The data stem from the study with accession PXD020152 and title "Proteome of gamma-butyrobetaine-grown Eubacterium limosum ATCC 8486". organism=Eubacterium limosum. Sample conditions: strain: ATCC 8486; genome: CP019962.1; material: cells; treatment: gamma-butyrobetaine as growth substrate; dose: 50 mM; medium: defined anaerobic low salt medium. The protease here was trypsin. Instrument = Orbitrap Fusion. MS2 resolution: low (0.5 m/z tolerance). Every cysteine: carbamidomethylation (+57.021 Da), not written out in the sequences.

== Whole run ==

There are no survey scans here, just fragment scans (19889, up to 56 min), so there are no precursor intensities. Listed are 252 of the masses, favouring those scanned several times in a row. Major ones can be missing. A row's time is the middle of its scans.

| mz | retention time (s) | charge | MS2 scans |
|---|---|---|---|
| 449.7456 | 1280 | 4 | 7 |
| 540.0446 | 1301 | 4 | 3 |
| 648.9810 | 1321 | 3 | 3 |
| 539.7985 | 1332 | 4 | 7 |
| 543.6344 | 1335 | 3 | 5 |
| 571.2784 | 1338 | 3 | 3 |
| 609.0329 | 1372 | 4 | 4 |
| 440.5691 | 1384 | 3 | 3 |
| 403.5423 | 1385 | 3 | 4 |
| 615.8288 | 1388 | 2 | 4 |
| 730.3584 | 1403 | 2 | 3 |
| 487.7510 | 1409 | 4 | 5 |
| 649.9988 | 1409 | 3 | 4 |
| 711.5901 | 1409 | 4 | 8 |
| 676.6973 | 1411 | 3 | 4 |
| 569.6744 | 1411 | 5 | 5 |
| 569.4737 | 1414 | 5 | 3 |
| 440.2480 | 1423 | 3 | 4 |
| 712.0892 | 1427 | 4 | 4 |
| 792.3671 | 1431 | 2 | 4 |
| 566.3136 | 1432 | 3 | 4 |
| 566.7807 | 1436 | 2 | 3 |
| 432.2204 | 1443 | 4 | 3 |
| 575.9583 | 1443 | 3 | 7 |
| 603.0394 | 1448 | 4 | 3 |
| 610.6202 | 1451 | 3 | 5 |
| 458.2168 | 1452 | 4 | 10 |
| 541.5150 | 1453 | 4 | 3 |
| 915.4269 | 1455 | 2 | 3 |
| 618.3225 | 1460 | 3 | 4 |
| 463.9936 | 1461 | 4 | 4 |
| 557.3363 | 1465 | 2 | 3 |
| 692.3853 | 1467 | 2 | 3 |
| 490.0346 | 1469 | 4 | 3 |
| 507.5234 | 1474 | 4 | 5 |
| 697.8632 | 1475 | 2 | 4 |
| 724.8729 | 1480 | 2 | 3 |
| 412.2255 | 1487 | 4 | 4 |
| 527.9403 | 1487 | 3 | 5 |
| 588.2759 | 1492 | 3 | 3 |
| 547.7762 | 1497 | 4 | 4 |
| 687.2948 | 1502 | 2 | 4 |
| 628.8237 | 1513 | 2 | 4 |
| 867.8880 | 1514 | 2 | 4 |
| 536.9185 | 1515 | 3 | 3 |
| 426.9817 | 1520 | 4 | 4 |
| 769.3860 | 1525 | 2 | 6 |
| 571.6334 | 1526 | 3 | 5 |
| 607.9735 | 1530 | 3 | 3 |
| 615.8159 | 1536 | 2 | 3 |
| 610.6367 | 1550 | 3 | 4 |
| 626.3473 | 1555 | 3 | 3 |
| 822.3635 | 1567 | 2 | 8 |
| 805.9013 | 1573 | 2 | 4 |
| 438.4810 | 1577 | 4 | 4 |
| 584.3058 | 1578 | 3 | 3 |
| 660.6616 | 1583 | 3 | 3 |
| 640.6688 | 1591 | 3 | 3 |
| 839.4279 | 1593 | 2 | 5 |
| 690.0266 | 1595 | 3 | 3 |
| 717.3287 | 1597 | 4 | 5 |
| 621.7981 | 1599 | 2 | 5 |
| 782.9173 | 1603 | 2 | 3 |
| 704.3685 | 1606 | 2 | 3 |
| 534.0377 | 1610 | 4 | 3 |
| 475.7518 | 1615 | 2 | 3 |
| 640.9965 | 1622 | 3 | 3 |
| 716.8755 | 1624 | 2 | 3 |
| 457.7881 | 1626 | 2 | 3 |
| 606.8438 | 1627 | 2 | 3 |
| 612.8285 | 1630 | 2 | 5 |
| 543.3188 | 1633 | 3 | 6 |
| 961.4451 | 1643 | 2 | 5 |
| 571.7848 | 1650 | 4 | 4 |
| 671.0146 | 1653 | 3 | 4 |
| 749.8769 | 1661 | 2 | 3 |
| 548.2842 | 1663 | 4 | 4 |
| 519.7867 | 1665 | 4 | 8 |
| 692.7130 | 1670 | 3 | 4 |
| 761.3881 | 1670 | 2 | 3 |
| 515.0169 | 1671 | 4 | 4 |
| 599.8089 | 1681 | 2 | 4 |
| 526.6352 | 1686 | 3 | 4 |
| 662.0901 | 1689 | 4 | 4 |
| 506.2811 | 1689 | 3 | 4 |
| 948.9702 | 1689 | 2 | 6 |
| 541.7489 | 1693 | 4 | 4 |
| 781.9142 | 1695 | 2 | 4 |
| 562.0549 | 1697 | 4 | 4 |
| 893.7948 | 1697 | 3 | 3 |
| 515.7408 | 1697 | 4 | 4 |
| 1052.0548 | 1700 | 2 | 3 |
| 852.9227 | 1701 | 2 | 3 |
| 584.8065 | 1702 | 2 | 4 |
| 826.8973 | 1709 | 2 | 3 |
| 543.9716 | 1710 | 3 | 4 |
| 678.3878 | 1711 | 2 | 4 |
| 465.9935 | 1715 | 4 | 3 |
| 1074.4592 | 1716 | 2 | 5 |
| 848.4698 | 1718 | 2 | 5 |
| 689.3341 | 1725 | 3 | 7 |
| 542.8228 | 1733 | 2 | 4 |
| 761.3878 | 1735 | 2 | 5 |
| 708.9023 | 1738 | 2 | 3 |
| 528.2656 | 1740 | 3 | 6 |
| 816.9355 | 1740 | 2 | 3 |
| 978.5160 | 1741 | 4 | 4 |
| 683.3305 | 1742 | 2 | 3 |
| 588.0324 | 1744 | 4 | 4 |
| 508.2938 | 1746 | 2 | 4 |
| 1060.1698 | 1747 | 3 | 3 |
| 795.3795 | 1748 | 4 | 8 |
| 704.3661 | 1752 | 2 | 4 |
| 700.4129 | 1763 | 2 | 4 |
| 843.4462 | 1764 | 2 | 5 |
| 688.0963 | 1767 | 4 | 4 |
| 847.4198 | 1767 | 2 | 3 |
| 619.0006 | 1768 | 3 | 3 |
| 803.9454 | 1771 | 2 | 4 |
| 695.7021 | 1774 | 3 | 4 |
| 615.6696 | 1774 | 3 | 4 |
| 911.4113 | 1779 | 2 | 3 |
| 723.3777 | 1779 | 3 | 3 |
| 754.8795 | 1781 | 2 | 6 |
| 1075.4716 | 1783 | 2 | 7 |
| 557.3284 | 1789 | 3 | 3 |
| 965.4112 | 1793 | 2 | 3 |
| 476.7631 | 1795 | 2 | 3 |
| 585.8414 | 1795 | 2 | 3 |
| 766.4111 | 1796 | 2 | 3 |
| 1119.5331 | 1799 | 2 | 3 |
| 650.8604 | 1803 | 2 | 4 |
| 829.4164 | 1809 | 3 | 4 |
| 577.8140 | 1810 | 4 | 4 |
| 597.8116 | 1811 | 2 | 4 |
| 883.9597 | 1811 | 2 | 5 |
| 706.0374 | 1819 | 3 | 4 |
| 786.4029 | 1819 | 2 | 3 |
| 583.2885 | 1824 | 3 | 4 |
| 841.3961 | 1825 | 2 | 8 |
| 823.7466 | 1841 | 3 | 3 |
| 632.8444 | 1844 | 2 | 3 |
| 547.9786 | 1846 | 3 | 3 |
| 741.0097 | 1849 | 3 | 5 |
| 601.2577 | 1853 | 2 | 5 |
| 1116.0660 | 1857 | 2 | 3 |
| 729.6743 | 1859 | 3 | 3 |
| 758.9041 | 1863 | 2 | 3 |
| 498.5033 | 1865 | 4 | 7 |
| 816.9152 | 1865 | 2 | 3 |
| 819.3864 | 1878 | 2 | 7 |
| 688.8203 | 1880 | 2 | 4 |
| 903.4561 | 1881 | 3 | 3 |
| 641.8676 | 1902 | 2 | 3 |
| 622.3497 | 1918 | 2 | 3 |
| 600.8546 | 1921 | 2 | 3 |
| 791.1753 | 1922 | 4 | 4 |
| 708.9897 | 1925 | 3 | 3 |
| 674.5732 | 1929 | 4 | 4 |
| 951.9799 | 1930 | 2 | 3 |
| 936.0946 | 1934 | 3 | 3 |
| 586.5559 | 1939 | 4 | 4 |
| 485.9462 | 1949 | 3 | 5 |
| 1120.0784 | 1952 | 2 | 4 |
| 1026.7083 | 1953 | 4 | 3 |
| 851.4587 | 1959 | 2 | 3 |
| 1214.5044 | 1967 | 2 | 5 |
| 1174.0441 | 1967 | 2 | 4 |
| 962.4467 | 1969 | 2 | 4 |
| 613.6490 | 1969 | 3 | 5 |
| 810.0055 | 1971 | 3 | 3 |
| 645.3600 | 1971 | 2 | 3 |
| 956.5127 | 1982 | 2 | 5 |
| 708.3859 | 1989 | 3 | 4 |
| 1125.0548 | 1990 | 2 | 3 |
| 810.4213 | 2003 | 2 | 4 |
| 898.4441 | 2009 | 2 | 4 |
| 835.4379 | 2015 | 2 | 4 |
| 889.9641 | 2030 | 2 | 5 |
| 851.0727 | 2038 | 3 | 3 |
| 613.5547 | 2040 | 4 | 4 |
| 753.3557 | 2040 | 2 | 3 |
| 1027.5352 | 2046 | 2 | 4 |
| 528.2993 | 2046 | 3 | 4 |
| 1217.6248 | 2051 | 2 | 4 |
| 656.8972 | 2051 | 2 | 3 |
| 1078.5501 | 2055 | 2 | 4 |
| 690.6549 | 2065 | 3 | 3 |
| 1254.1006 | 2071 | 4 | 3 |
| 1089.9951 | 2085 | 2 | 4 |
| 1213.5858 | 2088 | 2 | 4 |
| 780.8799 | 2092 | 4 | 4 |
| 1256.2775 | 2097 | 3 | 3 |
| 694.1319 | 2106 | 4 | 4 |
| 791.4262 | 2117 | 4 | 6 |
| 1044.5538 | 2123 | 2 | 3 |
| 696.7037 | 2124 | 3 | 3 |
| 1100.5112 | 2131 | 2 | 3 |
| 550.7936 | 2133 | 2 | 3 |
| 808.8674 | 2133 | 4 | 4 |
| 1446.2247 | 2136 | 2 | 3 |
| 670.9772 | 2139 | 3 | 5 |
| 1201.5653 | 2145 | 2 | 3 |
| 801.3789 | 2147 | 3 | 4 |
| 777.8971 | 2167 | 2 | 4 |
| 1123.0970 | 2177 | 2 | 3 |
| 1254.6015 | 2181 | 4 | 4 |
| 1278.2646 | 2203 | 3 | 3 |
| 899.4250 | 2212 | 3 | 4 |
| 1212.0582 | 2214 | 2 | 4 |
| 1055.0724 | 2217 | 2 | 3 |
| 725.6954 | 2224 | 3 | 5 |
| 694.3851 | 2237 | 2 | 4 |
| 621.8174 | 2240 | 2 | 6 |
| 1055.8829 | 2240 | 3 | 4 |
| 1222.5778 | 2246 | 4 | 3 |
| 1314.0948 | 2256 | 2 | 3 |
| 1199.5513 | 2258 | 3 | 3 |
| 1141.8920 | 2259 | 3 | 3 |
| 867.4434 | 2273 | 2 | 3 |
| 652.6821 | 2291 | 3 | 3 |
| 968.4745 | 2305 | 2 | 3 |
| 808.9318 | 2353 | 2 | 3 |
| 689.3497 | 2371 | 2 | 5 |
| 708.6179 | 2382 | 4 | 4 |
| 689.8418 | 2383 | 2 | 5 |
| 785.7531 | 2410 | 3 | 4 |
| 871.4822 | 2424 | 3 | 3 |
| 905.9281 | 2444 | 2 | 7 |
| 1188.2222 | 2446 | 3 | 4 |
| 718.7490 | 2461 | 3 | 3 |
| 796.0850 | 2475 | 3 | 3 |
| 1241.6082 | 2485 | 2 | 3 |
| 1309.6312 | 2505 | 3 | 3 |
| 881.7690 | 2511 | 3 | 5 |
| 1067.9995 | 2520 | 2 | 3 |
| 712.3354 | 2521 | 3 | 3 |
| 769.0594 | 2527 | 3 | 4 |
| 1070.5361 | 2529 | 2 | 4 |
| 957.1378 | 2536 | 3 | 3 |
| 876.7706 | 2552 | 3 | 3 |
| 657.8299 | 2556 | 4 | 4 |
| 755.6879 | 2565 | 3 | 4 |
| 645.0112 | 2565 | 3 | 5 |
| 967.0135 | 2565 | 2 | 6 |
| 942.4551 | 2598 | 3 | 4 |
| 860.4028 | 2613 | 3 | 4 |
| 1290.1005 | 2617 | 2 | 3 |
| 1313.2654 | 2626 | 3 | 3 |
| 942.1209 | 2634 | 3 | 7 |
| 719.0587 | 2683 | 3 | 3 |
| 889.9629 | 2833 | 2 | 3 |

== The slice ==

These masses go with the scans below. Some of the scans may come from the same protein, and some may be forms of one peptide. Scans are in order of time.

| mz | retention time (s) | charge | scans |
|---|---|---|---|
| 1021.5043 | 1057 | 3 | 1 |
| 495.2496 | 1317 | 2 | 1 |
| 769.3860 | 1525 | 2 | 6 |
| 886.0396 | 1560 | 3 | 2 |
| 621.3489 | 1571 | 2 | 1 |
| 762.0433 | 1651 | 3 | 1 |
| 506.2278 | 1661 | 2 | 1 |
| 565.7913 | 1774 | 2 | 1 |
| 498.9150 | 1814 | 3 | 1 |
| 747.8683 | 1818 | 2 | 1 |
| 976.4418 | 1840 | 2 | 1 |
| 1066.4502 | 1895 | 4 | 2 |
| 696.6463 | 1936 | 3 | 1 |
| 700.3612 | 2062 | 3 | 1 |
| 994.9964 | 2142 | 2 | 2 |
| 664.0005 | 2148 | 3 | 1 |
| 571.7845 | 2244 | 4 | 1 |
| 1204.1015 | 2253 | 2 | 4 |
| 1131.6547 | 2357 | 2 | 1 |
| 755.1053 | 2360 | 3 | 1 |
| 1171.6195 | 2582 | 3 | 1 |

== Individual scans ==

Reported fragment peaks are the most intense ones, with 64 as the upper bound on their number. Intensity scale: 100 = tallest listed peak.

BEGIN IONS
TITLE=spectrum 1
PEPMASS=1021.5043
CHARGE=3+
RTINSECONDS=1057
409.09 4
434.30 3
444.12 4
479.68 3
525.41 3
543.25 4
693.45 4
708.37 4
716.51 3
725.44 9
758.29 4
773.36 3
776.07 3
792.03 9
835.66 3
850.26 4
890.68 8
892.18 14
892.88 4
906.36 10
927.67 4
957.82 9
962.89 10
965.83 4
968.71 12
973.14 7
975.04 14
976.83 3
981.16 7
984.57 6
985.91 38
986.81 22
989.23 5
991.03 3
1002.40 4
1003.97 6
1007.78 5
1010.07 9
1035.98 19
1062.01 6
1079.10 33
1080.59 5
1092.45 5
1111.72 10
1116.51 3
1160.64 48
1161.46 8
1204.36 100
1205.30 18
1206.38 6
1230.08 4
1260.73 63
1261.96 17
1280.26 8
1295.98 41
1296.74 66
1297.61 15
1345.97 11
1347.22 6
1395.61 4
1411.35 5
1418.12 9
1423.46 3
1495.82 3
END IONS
Sequence: IDGSVAISYSVSTSLYGGSVSNAASEEQKR, 0.90
Source protein: Acyl-CoA dehydrogenase (B2M23_07600, A0AAC9W273)
Marked peaks: 792.03 y15++; 892.18 y17++; 985.91 y19++; 1035.98 y20++; 1079.10 y21++; 1160.64 y22++; 1204.36 y23++; 1260.73 y24++; 1295.98 y25++; 1345.97 y26++; 1418.12 y28++; 906.36 b9; 1092.45 b11; 758.29 y6-H2O; 525.41 b6-H2O; 725.44 b8-H2O

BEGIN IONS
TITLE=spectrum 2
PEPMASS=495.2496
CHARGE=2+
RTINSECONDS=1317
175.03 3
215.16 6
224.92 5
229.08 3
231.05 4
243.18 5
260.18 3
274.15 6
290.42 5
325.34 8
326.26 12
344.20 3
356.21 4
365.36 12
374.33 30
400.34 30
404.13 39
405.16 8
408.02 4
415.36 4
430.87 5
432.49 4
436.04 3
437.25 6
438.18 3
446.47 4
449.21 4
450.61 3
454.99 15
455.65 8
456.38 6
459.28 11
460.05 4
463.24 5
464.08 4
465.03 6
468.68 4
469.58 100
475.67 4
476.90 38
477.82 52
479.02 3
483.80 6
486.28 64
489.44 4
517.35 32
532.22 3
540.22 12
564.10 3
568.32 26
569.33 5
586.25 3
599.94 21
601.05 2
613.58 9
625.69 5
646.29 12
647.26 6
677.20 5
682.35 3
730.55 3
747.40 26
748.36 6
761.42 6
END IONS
Sequence: EITEINDR, 0.99
Source protein: Peptide deformylase (def, A0AAC9QU51)
Marked peaks: 175.03 y1; 404.13 y3; 517.35 y4; 646.29 y5; 747.40 y6; 374.33 y6++; 243.18 b2; 344.20 b3; 586.25 b5; 365.36 y6-H2O++; 326.26 b3-H2O; 568.32 b5-H2O; 682.35 b6-H2O; 215.16 a2; 486.28 prec-H2O++; 405.16 y3 iso1; 569.33 b5-H2O iso1; 647.26 y5 iso1; 748.36 y6 iso1

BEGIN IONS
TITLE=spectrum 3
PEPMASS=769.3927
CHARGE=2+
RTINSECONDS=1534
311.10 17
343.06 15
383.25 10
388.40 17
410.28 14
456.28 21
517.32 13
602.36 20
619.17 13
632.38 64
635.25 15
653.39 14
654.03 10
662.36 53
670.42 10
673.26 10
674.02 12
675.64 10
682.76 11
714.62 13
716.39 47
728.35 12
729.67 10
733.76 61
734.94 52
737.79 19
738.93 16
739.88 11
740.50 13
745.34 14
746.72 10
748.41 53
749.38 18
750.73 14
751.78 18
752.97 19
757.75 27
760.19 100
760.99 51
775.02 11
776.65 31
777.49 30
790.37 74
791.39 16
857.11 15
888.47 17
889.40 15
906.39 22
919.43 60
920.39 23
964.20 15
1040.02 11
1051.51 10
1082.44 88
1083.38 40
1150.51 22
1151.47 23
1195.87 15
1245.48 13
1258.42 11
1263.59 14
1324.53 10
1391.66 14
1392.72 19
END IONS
Sequence: ITQIYEGTN(deam)EIQK, 0.98
Source protein: Acyl-CoA dehydrogenase (B2M23_07600, A0AAC9W273)
Marked peaks: 388.40 y3; 517.32 y4; 632.38 y5; 790.37 y7; 919.43 y8; 1082.44 y9; 662.36 y11++; 343.06 b3; 456.28 b4; 748.41 b6; 906.39 b8; 1150.51 b10; 1263.59 b11; 1391.66 b12; 716.39 y6-NH3; 602.36 b5-NH3; 888.47 b8-H2O; 760.19 prec-H2O++; 749.38 b6 iso1; 791.39 y7 iso1; 920.39 y8 iso1; 1083.38 y9 iso1

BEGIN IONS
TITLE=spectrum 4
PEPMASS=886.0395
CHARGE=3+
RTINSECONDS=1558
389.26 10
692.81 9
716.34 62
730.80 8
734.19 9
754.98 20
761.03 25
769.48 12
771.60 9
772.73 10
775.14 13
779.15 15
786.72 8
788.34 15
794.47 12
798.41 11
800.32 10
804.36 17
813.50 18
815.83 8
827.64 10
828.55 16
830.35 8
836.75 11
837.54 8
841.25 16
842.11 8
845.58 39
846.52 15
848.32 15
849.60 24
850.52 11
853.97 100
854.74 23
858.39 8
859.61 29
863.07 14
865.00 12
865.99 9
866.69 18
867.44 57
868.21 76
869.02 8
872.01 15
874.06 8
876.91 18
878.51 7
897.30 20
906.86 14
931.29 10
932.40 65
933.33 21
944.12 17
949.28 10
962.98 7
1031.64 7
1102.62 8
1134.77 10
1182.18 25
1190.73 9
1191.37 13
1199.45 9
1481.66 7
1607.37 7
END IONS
Sequence: EETEDDTEEETTESVSEPETIEK, 0.90
Source protein: Preprotein translocase subunit YajC (yajC, A0AAC9QTP5)
Marked peaks: 389.26 y3; 716.34 y6; 845.58 y7; 932.40 y8; 1031.64 y9; 1199.45 y21++; 949.28 b8; 813.50 b14++; 863.07 b15++; 1134.77 b20++; 931.29 b8-H2O; 761.03 b13-H2O++; 1607.37 b14-H2O; 804.36 b14-H2O++; 853.97 b15-H2O++; 897.30 b16-H2O++; 1182.18 b21-H2O++; 846.52 y7 iso1; 933.33 y8 iso1

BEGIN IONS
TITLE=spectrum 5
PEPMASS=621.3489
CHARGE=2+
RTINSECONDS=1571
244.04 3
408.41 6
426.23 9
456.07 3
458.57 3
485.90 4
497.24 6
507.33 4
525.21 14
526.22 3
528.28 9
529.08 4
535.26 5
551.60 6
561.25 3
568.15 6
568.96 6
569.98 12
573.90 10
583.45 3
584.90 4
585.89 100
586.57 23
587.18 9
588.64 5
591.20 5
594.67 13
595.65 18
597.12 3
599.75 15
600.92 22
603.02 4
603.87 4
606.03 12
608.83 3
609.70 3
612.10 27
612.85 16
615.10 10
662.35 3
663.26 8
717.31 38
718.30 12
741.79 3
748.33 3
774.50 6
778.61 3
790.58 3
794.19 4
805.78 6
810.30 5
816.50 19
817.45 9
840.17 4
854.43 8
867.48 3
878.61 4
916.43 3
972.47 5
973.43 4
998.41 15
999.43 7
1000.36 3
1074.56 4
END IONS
Sequence: APTGVVPGGVYPK, 0.99
Source protein: SipW-dependent-type signal peptide-containing protein (B2M23_09165, A0AAC9QU49)
Marked peaks: 244.04 y2; 717.31 y7; 816.50 y8; 972.47 y10; 585.89 y12++; 426.23 b5; 525.21 b6; 998.41 b11; 528.28 y11-H2O++; 507.33 b6-H2O; 497.24 a6; 612.10 prec-H2O++; 526.22 b6 iso1; 999.43 b11 iso1

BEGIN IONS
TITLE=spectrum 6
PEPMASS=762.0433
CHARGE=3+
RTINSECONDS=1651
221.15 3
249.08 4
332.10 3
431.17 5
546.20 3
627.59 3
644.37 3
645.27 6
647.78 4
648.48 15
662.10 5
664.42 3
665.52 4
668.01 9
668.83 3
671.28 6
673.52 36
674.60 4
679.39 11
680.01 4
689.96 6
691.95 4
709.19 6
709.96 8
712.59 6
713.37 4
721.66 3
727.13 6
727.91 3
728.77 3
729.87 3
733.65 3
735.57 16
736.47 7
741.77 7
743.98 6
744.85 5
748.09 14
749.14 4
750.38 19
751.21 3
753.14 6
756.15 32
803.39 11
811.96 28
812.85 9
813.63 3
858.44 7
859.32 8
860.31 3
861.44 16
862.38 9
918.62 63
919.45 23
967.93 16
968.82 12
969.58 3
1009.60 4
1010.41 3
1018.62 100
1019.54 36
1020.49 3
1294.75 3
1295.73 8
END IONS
Sequence: TFTVNVQAEAVQSDHFTPHR, 0.90
Source protein: SipW-dependent-type signal peptide-containing protein (B2M23_09165, A0AAC9QU49)
Marked peaks: 1294.75 y11; 647.78 y11++; 712.59 y12++; 748.09 y13++; 811.96 y14++; 918.62 y16++; 967.93 y17++; 1018.62 y18++; 249.08 b2; 673.52 y18-H2O+++; 546.20 b5-NH3; 644.37 b6-H2O; 221.15 a2; 679.39 b13-H2O++ or y18+++; 861.44 b8 or y15++; 756.15 prec-H2O+++

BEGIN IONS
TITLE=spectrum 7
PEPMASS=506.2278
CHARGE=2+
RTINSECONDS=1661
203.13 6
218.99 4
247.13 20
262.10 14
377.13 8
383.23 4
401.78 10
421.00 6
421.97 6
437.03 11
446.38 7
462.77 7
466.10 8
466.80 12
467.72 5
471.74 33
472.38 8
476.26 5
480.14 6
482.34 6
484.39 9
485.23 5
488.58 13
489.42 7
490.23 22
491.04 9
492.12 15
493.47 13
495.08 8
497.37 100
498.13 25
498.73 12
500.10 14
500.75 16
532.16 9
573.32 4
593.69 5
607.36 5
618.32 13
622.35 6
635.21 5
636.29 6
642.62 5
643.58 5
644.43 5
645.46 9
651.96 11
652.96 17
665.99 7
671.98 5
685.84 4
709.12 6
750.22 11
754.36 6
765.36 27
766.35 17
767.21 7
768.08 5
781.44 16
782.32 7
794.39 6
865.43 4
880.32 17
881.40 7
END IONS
Sequence: MDFQLDDK, 0.99
Source protein: Acyl-CoA dehydrogenase (B2M23_07600, A0AAC9W273)
Marked peaks: 262.10 y2; 377.13 y3; 490.23 y4; 618.32 y5; 765.36 y6; 383.23 y6++; 880.32 y7; 247.13 b2; 635.21 b5; 750.22 b6; 865.43 b7; 218.99 a2; 497.37 prec-H2O++; 491.04 y4 iso1; 766.35 y6 iso1; 881.40 y7 iso1

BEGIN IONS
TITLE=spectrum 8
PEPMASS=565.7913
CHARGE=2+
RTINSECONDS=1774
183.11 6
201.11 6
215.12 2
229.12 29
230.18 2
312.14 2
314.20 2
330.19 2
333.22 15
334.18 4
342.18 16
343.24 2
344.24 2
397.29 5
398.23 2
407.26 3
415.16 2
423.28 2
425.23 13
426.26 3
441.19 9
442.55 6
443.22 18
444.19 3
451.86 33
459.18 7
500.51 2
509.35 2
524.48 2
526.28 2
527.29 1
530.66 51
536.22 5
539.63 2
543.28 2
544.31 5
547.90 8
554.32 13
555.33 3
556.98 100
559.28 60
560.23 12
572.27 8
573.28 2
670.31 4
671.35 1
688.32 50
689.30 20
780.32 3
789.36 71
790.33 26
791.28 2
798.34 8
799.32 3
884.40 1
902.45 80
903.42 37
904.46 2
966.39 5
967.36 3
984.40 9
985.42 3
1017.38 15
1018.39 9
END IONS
Sequence: IDLTEPEWK, 0.99
Source protein: SipW-dependent-type signal peptide-containing protein (B2M23_09165, A0AAC9QU49)
Marked peaks: 333.22 y2; 559.28 y4; 688.32 y5; 789.36 y6; 902.45 y7; 451.86 y7++; 1017.38 y8; 509.35 y8++; 229.12 b2; 342.18 b3; 443.22 b4; 572.27 b5; 798.34 b7; 984.40 b8; 670.31 y5-H2O; 884.40 y7-H2O; 425.23 b4-H2O; 554.32 b5-H2O; 780.32 b7-H2O; 966.39 b8-H2O; 201.11 a2; 314.20 a3; 544.31 a5; 556.98 prec-H2O++; 426.26 b4-H2O iso1; 555.33 b5-H2O iso1; 560.23 y4 iso1; 573.28 b5 iso1; 689.30 y5 iso1; 790.33 y6 iso1; 799.32 b7 iso1; 903.42 y7 iso1; 967.36 b8-H2O iso1; 985.42 b8 iso1; 1018.39 y8 iso1

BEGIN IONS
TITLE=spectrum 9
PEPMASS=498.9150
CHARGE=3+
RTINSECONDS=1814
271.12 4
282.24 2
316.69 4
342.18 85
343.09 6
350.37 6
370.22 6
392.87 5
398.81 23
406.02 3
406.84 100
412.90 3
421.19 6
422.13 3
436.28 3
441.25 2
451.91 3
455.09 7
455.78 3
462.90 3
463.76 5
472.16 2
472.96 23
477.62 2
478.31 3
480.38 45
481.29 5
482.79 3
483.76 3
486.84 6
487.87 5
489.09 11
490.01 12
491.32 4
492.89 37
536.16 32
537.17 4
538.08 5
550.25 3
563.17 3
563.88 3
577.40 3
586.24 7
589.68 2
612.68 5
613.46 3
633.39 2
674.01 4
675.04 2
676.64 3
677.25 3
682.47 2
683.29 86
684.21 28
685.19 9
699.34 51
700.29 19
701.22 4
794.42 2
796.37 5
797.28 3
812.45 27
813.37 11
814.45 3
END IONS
Sequence: AAQVSELIFDNCK, 0.99
Source protein: Acyl-CoA dehydrogenase (B2M23_07600, A0AAC9W273)
Marked peaks: 421.19 y3; 536.16 y4; 683.29 y5; 796.37 y6; 398.81 y6++; 271.12 b3; 370.22 b4; 586.24 b6; 699.34 b7; 812.45 b8; 406.84 b8++; 480.38 b9++; 342.18 y5++ or a4; 492.89 prec-H2O+++; 537.17 y4 iso1; 684.21 y5 iso1; 700.29 b7 iso1; 797.28 y6 iso1; 813.37 b8 iso1

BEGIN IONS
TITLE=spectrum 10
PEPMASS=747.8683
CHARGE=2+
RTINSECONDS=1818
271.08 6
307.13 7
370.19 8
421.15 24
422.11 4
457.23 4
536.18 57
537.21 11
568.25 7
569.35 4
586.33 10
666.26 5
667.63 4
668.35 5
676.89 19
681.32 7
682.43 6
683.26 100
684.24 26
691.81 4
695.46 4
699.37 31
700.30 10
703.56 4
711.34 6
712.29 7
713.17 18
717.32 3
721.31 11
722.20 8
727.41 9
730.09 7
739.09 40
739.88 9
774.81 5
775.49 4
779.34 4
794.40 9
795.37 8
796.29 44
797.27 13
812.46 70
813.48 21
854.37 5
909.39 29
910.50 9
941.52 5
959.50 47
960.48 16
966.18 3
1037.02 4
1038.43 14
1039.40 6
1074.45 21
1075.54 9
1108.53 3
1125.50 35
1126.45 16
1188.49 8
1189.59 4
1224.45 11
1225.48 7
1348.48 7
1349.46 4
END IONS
Same neutral mass as scan 9, at another charge and at about the same time. Shared peaks include that scan's b4, b6, b7, b8, y3, y4, y5 and y6.
Sequence: AAQVSELIFDNCK, 0.99
Source protein: Acyl-CoA dehydrogenase (B2M23_07600, A0AAC9W273)
Marked peaks: 307.13 y2; 421.15 y3; 536.18 y4; 683.26 y5; 796.29 y6; 909.39 y7; 1038.43 y8; 1125.50 y9; 1224.45 y10; 676.89 y11++; 712.29 y12++; 271.08 b3; 370.19 b4; 457.23 b5; 586.33 b6; 699.37 b7; 812.46 b8; 959.50 b9; 1074.45 b10; 1188.49 b11; 1348.48 b12; 666.26 y5-NH3; 779.34 y6-NH3; 1108.53 y9-NH3; 568.25 b6-H2O; 681.32 b7-H2O; 794.40 b8-H2O; 941.52 b9-H2O; 739.09 prec-H2O++; 422.11 y3 iso1; 537.21 y4 iso1; 684.24 y5 iso1; 700.30 b7 iso1; 797.27 y6 iso1; 813.48 b8 iso1; 910.50 y7 iso1; 960.48 b9 iso1; 1039.40 y8 iso1; 1075.54 b10 iso1; 1126.45 y9 iso1; 1189.59 b11 iso1; 1225.48 y10 iso1; 1349.46 b12 iso1

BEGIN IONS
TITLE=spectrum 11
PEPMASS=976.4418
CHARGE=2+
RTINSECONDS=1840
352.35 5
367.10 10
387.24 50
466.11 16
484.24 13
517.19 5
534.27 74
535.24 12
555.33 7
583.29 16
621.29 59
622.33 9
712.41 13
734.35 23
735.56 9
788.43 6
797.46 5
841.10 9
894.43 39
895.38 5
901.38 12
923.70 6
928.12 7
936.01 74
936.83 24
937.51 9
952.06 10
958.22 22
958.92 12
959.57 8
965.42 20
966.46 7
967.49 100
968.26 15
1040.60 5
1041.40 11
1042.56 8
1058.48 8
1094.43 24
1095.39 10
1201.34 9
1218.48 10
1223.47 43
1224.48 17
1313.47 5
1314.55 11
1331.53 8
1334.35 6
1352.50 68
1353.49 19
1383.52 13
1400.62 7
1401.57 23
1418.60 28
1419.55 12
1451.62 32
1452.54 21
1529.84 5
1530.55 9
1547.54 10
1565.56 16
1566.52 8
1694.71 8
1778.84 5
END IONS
Sequence: QEGSVVEEEACLSFPDR, 0.99
Source protein: Peptide deformylase (def, A0AAC9QU51)
Marked peaks: 387.24 y3; 534.27 y4; 621.29 y5; 734.35 y6; 894.43 y7; 965.42 y8; 1094.43 y9; 1223.47 y10; 1352.50 y11; 1451.62 y12; 1694.71 y15; 1058.48 b10; 1218.48 b11; 1331.53 b12; 1418.60 b13; 1565.56 b14; 517.19 y4-NH3; 484.24 b5-NH3; 583.29 b6-NH3; 712.41 b7-NH3; 1040.60 b10-H2O; 1041.40 b10-NH3; 1201.34 b11-NH3; 1313.47 b12-H2O; 1314.55 b12-NH3; 1400.62 b13-H2O; 1401.57 b13-NH3; 1547.54 b14-H2O; 967.49 prec-H2O++; 535.24 y4 iso1; 622.33 y5 iso1; 895.38 y7 iso1; 966.46 y8 iso1; 1042.56 b10-NH3 iso1; 1095.39 y9 iso1; 1224.48 y10 iso1; 1353.49 y11 iso1; 1419.55 b13 iso1; 1452.54 y12 iso1; 1566.52 b14 iso1

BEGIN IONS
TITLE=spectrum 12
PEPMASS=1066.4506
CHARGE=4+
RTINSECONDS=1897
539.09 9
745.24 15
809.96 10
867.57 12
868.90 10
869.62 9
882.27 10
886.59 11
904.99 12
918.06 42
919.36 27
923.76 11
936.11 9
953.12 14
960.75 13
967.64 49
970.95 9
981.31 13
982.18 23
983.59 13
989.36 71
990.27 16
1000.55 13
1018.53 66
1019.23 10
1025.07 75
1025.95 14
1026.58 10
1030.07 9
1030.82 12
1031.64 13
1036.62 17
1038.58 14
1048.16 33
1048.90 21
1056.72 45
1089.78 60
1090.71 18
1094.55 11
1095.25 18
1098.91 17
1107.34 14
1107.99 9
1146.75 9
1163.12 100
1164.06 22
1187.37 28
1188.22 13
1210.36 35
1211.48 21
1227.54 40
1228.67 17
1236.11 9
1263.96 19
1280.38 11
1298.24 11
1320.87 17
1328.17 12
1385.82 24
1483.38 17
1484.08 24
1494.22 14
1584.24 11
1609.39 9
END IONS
Sequence: ESQETQDYNDSPVEDAEFEDVTDENVEVGEEVDEDKK as its M+1 isotope, 0.98
Source protein: Preprotein translocase subunit YajC (yajC, A0AAC9QTP5)
Marked peaks: 1048.16 y9; 745.24 y13++; 809.96 y14++; 867.57 y15++; 918.06 y16++; 967.64 y17++; 1025.07 y18++; 1089.78 y19++; 1163.12 y20++; 1227.54 y21++; 1320.87 y23++; 923.76 y24+++; 1483.38 y26++; 989.36 y26+++; 1584.24 y28++; 1056.72 y28+++; 1094.55 y29+++; 1187.37 y31+++; 981.31 b8; 1095.25 b9; 1210.36 b10; 1107.34 b19++; 1280.38 b11-NH3; 1211.48 b10 iso1

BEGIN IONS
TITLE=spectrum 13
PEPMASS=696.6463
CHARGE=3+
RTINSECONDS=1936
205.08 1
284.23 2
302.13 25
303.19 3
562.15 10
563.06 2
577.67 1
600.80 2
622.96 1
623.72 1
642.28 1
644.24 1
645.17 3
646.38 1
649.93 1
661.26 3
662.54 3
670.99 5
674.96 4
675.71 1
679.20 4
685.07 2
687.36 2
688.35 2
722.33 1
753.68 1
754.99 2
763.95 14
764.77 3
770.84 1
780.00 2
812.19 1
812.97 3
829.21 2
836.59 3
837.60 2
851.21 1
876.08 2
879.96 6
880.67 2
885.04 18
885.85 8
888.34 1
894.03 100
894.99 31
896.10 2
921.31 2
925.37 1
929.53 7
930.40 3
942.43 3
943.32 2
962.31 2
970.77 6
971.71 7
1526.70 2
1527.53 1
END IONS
Sequence: TESVIDGWGDTHVEPYPGE, 0.99
Source protein: SipW-dependent-type signal peptide-containing protein (B2M23_09165, A0AAC9QU49)
Marked peaks: 302.13 y3; 562.15 y5; 600.80 y11++; 836.59 y15++; 929.53 y17++; 645.17 b6; 1526.70 b14; 763.95 b14++; 894.03 b16++; 942.43 b17++; 970.77 b18++; 754.99 b14-H2O++; 885.04 b16-H2O++; 563.06 y5 iso1; 1527.53 b14 iso1

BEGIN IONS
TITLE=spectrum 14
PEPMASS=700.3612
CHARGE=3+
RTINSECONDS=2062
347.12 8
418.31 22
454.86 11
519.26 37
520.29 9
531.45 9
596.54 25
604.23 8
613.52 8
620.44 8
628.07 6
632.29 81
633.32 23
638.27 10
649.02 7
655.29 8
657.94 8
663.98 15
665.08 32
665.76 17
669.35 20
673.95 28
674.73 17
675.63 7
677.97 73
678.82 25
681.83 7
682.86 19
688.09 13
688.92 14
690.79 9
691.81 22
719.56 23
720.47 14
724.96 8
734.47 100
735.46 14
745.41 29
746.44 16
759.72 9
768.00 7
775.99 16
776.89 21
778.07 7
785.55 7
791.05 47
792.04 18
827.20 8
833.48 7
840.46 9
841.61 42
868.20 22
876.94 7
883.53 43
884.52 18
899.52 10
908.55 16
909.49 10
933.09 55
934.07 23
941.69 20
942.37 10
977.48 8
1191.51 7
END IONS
Sequence: SFVSQIRDEEYIITAEAK, 0.50; alternatively SFVSQIRDEEYILTAEAK, 0.50
Leucine and isoleucine cannot be told apart here.
Source protein: Peptide ABC transporter permease (B2M23_01790, A0AAC9QRK2)
Marked peaks for the leading candidate: 347.12 y3; 418.31 y4; 519.26 y5; 632.29 y6; 745.41 y7; 908.55 y8; 454.86 y8++; 719.56 y12++; 775.99 y13++; 883.53 y15++; 933.09 y16++; 1191.51 b10; 596.54 b10++; 677.97 b11++; 734.47 b12++; 791.05 b13++; 841.61 b14++; 876.94 b15++; 941.69 b16++; 977.48 b17++; 520.29 y5 iso1; 633.32 y6 iso1; 746.44 y7 iso1; 909.49 y8 iso1

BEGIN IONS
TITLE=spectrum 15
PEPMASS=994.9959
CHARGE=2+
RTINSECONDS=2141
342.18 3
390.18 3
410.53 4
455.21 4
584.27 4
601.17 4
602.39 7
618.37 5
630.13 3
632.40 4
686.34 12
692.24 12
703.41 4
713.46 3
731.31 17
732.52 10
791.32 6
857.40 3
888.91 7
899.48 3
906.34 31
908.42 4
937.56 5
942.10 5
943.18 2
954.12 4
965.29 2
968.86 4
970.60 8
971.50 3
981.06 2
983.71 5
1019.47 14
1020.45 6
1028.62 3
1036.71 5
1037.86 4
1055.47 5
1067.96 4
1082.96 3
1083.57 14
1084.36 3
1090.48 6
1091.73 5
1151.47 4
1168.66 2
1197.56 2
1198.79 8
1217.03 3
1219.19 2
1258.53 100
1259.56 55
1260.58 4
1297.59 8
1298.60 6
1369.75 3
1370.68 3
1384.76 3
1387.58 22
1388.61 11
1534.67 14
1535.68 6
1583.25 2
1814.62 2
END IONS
Sequence: VLELFEPAAIDVSDEDAR, 0.99
Source protein: Arsenic metallochaperone ArsD family protein (PTZ04_16250, A0ABT5US83)
Marked peaks: 692.24 y6; 791.32 y7; 906.34 y8; 1019.47 y9; 1090.48 y10; 1258.53 y12; 1387.58 y13; 1534.67 y14; 888.91 y16++; 342.18 b3; 455.21 b4; 602.39 b5; 731.31 b6; 899.48 b8; 970.60 b9; 1083.57 b10; 1198.79 b11; 1297.59 b12; 1384.76 b13; 584.27 b5-H2O; 713.46 b6-H2O; 703.41 a6; 971.50 b9 iso1; 1020.45 y9 iso1; 1259.56 y12 iso1; 1298.60 b12 iso1; 1388.61 y13 iso1; 1535.68 y14 iso1

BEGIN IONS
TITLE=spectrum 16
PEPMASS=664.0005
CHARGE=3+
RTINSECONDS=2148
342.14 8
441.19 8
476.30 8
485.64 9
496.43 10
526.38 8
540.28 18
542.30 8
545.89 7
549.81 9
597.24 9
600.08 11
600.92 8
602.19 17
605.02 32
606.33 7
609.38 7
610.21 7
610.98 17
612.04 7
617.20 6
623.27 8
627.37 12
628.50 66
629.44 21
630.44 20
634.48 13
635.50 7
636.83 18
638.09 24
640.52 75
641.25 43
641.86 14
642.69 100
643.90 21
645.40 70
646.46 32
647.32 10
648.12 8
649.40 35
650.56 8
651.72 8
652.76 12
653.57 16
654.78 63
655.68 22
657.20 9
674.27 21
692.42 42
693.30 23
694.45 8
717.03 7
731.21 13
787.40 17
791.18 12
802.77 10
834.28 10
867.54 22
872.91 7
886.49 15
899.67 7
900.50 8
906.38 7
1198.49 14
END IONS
Sequence: VLELFEPAAIDVSDEDAR as its M+1 isotope, 0.90
Source protein: Arsenic metallochaperone ArsD family protein (PTZ04_16250, A0ABT5US83)
Marked peaks: 605.02 y5; 791.18 y7; 906.38 y8; 545.89 y10++; 342.14 b3; 602.19 b5; 731.21 b6; 485.64 b9++; 542.30 b10++; 1198.49 b11; 600.08 b11++; 649.40 b12++; 640.52 b12-H2O++; 692.42 y6 or b13++

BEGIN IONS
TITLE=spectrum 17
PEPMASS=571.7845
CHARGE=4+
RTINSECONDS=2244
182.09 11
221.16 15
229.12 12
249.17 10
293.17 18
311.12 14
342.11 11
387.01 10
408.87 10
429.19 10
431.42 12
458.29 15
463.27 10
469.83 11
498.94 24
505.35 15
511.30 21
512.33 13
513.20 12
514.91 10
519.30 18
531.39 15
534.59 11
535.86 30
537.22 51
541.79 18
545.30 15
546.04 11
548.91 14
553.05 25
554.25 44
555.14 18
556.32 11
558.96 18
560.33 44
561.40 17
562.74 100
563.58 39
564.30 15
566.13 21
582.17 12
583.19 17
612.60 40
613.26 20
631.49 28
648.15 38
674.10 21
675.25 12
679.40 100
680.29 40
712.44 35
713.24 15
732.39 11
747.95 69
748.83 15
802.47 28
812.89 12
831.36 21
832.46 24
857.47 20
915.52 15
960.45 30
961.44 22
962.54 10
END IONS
The same neutral mass as scan 6, in a different charge state, but 10 min later. Recurring here: that scan's b2, y11++, y12++ and y13++.
Sequence: TFTVNVQAEAVQSDHFTPHR, 0.99
Source protein: SipW-dependent-type signal peptide-containing protein (B2M23_09165, A0AAC9QU49)
Marked peaks: 562.74 y9++; 612.60 y10++; 648.15 y11++; 712.44 y12++; 747.95 y13++; 249.17 b2; 531.39 b10++; 545.30 b5-H2O; 221.16 a2; 498.94 y8++ or y13+++; 679.40 y18+++ or b13-H2O++

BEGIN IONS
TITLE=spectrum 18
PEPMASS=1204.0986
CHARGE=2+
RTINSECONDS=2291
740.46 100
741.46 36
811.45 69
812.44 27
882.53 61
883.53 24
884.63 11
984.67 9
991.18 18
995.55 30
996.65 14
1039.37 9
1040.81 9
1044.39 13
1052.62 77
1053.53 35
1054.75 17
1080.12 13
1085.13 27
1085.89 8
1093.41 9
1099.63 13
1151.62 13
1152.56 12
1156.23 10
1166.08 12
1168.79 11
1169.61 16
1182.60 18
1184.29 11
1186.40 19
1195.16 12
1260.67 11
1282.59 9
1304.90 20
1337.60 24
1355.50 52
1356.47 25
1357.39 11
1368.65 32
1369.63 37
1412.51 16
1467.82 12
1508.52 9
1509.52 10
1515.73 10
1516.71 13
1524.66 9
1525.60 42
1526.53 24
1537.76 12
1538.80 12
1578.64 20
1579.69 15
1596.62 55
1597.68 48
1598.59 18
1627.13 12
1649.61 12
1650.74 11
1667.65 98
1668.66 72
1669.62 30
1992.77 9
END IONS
Sequence: DMLDTMYAEEGVGLAAPQVGVLK, 0.90
Source protein: Peptide deformylase (def, A0AAC9QU51)
Marked peaks: 740.46 y7; 811.45 y8; 882.53 y9; 995.55 y10; 1052.62 y11; 1151.62 y12; 1537.76 y16; 1355.50 b12; 1412.51 b13; 1525.60 b14; 1596.62 b15; 1667.65 b16; 1578.64 b15-H2O; 1649.61 b16-H2O; 1337.60 y14 or b12-H2O; 1195.16 prec-H2O++; 741.46 y7 iso1; 812.44 y8 iso1; 883.53 y9 iso1; 996.65 y10 iso1; 1053.53 y11 iso1; 1356.47 b12 iso1; 1526.53 b14 iso1; 1538.80 y16 iso1; 1579.69 b15-H2O iso1; 1597.68 b15 iso1; 1650.74 b16-H2O iso1; 1668.66 b16 iso1

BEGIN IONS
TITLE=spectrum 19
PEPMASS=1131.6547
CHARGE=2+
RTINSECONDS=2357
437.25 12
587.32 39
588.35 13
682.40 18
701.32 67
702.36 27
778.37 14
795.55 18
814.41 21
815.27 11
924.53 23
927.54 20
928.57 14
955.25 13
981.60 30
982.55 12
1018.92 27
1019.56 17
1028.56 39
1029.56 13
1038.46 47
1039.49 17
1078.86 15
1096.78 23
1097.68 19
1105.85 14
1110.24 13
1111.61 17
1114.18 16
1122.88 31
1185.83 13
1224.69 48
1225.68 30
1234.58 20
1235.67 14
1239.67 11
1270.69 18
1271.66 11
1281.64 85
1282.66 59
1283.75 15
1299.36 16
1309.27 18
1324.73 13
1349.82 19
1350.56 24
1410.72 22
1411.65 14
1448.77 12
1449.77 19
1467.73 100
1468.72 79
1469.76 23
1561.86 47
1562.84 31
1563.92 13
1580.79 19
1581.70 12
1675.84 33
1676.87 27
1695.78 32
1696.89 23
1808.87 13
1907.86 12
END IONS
Sequence: QLIVIDIGEGPVTLINPEITK, 0.99
Source protein: Peptide deformylase (def, A0AAC9QU51)
Marked peaks: 587.32 y5; 701.32 y6; 814.41 y7; 927.54 y8; 1028.56 y9; 1224.69 y11; 1281.64 y12; 1410.72 y13; 1467.73 y14; 1580.79 y15; 1695.78 y16; 1808.87 y17; 1907.86 y18; 682.40 b6; 795.55 b7; 981.60 b9; 1038.46 b10; 1234.58 b12; 1448.77 b14; 1561.86 b15; 1675.84 b16; 1449.77 y14-H2O; 437.25 b4-NH3; 778.37 b7-NH3; 1122.88 prec-H2O++; 588.35 y5 iso1; 702.36 y6 iso1; 815.27 y7 iso1; 928.57 y8 iso1; 982.55 b9 iso1; 1029.56 y9 iso1; 1039.49 b10 iso1; 1225.68 y11 iso1; 1235.67 b12 iso1; 1282.66 y12 iso1; 1411.65 y13 iso1; 1468.72 y14 iso1; 1562.84 b15 iso1; 1581.70 y15 iso1; 1676.87 b16 iso1; 1696.89 y16 iso1

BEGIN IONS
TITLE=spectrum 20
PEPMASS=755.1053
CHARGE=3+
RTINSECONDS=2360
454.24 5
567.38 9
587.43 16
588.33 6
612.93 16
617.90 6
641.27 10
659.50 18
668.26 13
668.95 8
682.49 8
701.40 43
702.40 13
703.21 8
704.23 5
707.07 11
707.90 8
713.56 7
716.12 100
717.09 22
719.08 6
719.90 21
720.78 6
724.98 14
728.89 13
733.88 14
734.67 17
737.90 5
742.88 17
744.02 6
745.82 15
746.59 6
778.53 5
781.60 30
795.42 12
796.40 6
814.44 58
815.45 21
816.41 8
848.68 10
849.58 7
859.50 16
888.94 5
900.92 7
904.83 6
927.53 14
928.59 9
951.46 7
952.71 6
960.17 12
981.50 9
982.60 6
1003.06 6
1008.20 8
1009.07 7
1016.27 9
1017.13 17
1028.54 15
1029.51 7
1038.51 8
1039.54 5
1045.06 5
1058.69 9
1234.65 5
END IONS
Sequence: QLIVIDIGEGPVTLINPEITK as its M+1 isotope, 0.99
Source protein: Peptide deformylase (def, A0AAC9QU51)
Marked peaks: 587.43 y5; 701.40 y6; 814.44 y7; 927.53 y8; 1028.54 y9; 612.93 y11++; 641.27 y12++; 734.67 y14++; 848.68 y16++; 454.24 b4; 567.38 b5; 682.49 b6; 795.42 b7; 981.50 b9; 1038.51 b10; 1234.65 b12; 617.90 b12++; 668.26 b13++; 724.98 b14++; 781.60 b15++; 951.46 b18++; 1008.20 b19++; 778.53 b7-NH3; 659.50 b13-H2O++; 716.12 b14-H2O++; 1058.69 b20++ or y20-H2O++; 588.33 y5 iso1; 702.40 y6 iso1; 815.45 y7 iso1; 928.59 y8 iso1; 982.60 b9 iso1; 1029.51 y9 iso1; 1039.54 b10 iso1

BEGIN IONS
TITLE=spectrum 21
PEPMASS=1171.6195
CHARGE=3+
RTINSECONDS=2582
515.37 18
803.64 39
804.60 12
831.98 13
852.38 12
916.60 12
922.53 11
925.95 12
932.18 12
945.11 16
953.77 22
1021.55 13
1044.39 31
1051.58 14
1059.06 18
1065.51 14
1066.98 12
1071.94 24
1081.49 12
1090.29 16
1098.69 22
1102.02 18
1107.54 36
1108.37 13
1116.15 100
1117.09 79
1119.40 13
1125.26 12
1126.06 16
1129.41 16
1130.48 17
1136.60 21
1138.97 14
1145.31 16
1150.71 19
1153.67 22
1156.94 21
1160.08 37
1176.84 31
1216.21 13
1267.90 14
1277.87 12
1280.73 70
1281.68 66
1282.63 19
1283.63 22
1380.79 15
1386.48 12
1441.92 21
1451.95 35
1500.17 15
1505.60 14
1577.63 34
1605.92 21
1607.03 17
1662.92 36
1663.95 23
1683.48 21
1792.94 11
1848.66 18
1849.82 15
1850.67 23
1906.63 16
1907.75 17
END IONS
Sequence: KDFAEN(deam)EMVENLLDAEGPEVLPITLIDGVLVK as its M+1 isotope, 0.40; alternatively KDFAENEMVENLLDAEGPEVLPITLIDGVLVK as its M+2 isotope, 0.30; alternatively KDFAENEMVEN(deam)LLDAEGPEVLPITLIDGVLVK as its M+1 isotope, 0.15
Either deamidation, or the instrument picked a heavier isotope.
Source protein: Arsenic metallochaperone ArsD family protein (PTZ04_16250, A0ABT5US83)
Marked peaks for the leading candidate: 515.37 y5; 1280.73 y12; 1605.92 y15; 803.64 y15++; 1662.92 y16; 831.98 y16++; 932.18 y18++; 1160.08 y22++; 1065.51 b9; 1906.63 b17; 953.77 b17++; 1066.98 b19++; 1116.15 b20++; 1277.87 b23++; 1441.92 b26++; 1577.63 b29++; 1107.54 b20-H2O++; 1150.71 y11-NH3 or y22-H2O++; 1683.48 b31++ or y31-H2O++; 1281.68 y12 iso1; 1607.03 y15 iso1; 1663.95 y16 iso1; 1907.75 b17 iso1

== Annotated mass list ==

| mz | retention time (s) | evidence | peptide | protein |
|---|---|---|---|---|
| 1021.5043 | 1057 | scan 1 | IDGSVAISYSVSTSLYGGSVSNAASEEQKR | Acyl-CoA dehydrogenase (A0AAC9W273) |
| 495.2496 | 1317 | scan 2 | EITEINDR | def |
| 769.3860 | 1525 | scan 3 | ITQIYEGTN(deam)EIQK | Acyl-CoA dehydrogenase (A0AAC9W273) |
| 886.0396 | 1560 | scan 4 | EETEDDTEEETTESVSEPETIEK | yajC |
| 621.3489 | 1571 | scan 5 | APTGVVPGGVYPK | SipW-dependent-type signal peptide-containing protein (A0AAC9QU49) |
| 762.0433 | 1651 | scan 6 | TFTVNVQAEAVQSDHFTPHR | SipW-dependent-type signal peptide-containing protein (A0AAC9QU49) |
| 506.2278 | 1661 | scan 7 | MDFQLDDK | Acyl-CoA dehydrogenase (A0AAC9W273) |
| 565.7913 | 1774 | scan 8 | IDLTEPEWK | SipW-dependent-type signal peptide-containing protein (A0AAC9QU49) |
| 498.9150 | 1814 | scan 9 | AAQVSELIFDNCK | Acyl-CoA dehydrogenase (A0AAC9W273) |
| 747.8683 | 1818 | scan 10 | AAQVSELIFDNCK | Acyl-CoA dehydrogenase (A0AAC9W273) |
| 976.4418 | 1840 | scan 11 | QEGSVVEEEACLSFPDR | def |
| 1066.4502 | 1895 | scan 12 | ESQETQDYNDSPVEDAEFEDVTDENVEVGEEVDEDKK as its M+1 isotope | yajC |
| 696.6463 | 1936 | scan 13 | TESVIDGWGDTHVEPYPGE | SipW-dependent-type signal peptide-containing protein (A0AAC9QU49) |
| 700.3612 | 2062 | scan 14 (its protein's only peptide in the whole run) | SFVSQIRDEEYIITAEAK (I or L uncertain) | Peptide ABC transporter permease (A0AAC9QRK2) (rests on one peptide) |
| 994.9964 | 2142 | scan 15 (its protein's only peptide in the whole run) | VLELFEPAAIDVSDEDAR | Arsenic metallochaperone ArsD family protein (A0ABT5US83) (rests on one peptide) |
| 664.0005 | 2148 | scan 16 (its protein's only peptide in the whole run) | VLELFEPAAIDVSDEDAR as its M+1 isotope | Arsenic metallochaperone ArsD family protein (A0ABT5US83) (rests on one peptide) |
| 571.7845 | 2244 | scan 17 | TFTVNVQAEAVQSDHFTPHR | SipW-dependent-type signal peptide-containing protein (A0AAC9QU49) |
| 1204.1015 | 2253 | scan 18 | DMLDTMYAEEGVGLAAPQVGVLK | def |
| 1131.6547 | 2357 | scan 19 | QLIVIDIGEGPVTLINPEITK | def |
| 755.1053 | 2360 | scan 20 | QLIVIDIGEGPVTLINPEITK as its M+1 isotope | def |
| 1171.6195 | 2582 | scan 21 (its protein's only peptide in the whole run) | KDFAEN(deam)EMVENLLDAEGPEVLPITLIDGVLVK as its M+1 isotope (uncertain) | Arsenic metallochaperone ArsD family protein (A0ABT5US83) (rests on one peptide) |

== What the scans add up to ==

- Scans 1, 3, 7, 9 and 10: 4 peptides of Acyl-CoA dehydrogenase (B2M23_07600, A0AAC9W273). These scans cover residues 1-8, 79-108, 206-218 and 358-370 of its 379 residues.
- Scans 2, 11, 18, 19 and 20: 4 peptides of Peptide deformylase (def, A0AAC9QU51). These scans cover residues 20-27 and 34-94 of its 146 residues.
- Scans 4 and 12: 2 peptides of Preprotein translocase subunit YajC (yajC, A0AAC9QTP5). These scans cover residues 89-148 of its 148 residues.
- Scans 5, 6, 8, 13 and 17: 4 peptides of SipW-dependent-type signal peptide-containing protein (B2M23_09165, A0AAC9QU49). These scans cover residues 44-65 and 148-186 of its 186 residues.
- Scans 15, 16 and 21: 2 peptides of Arsenic metallochaperone ArsD family protein (PTZ04_16250, A0ABT5US83). These scans cover residues 3-20 and 45-76 of its 120 residues.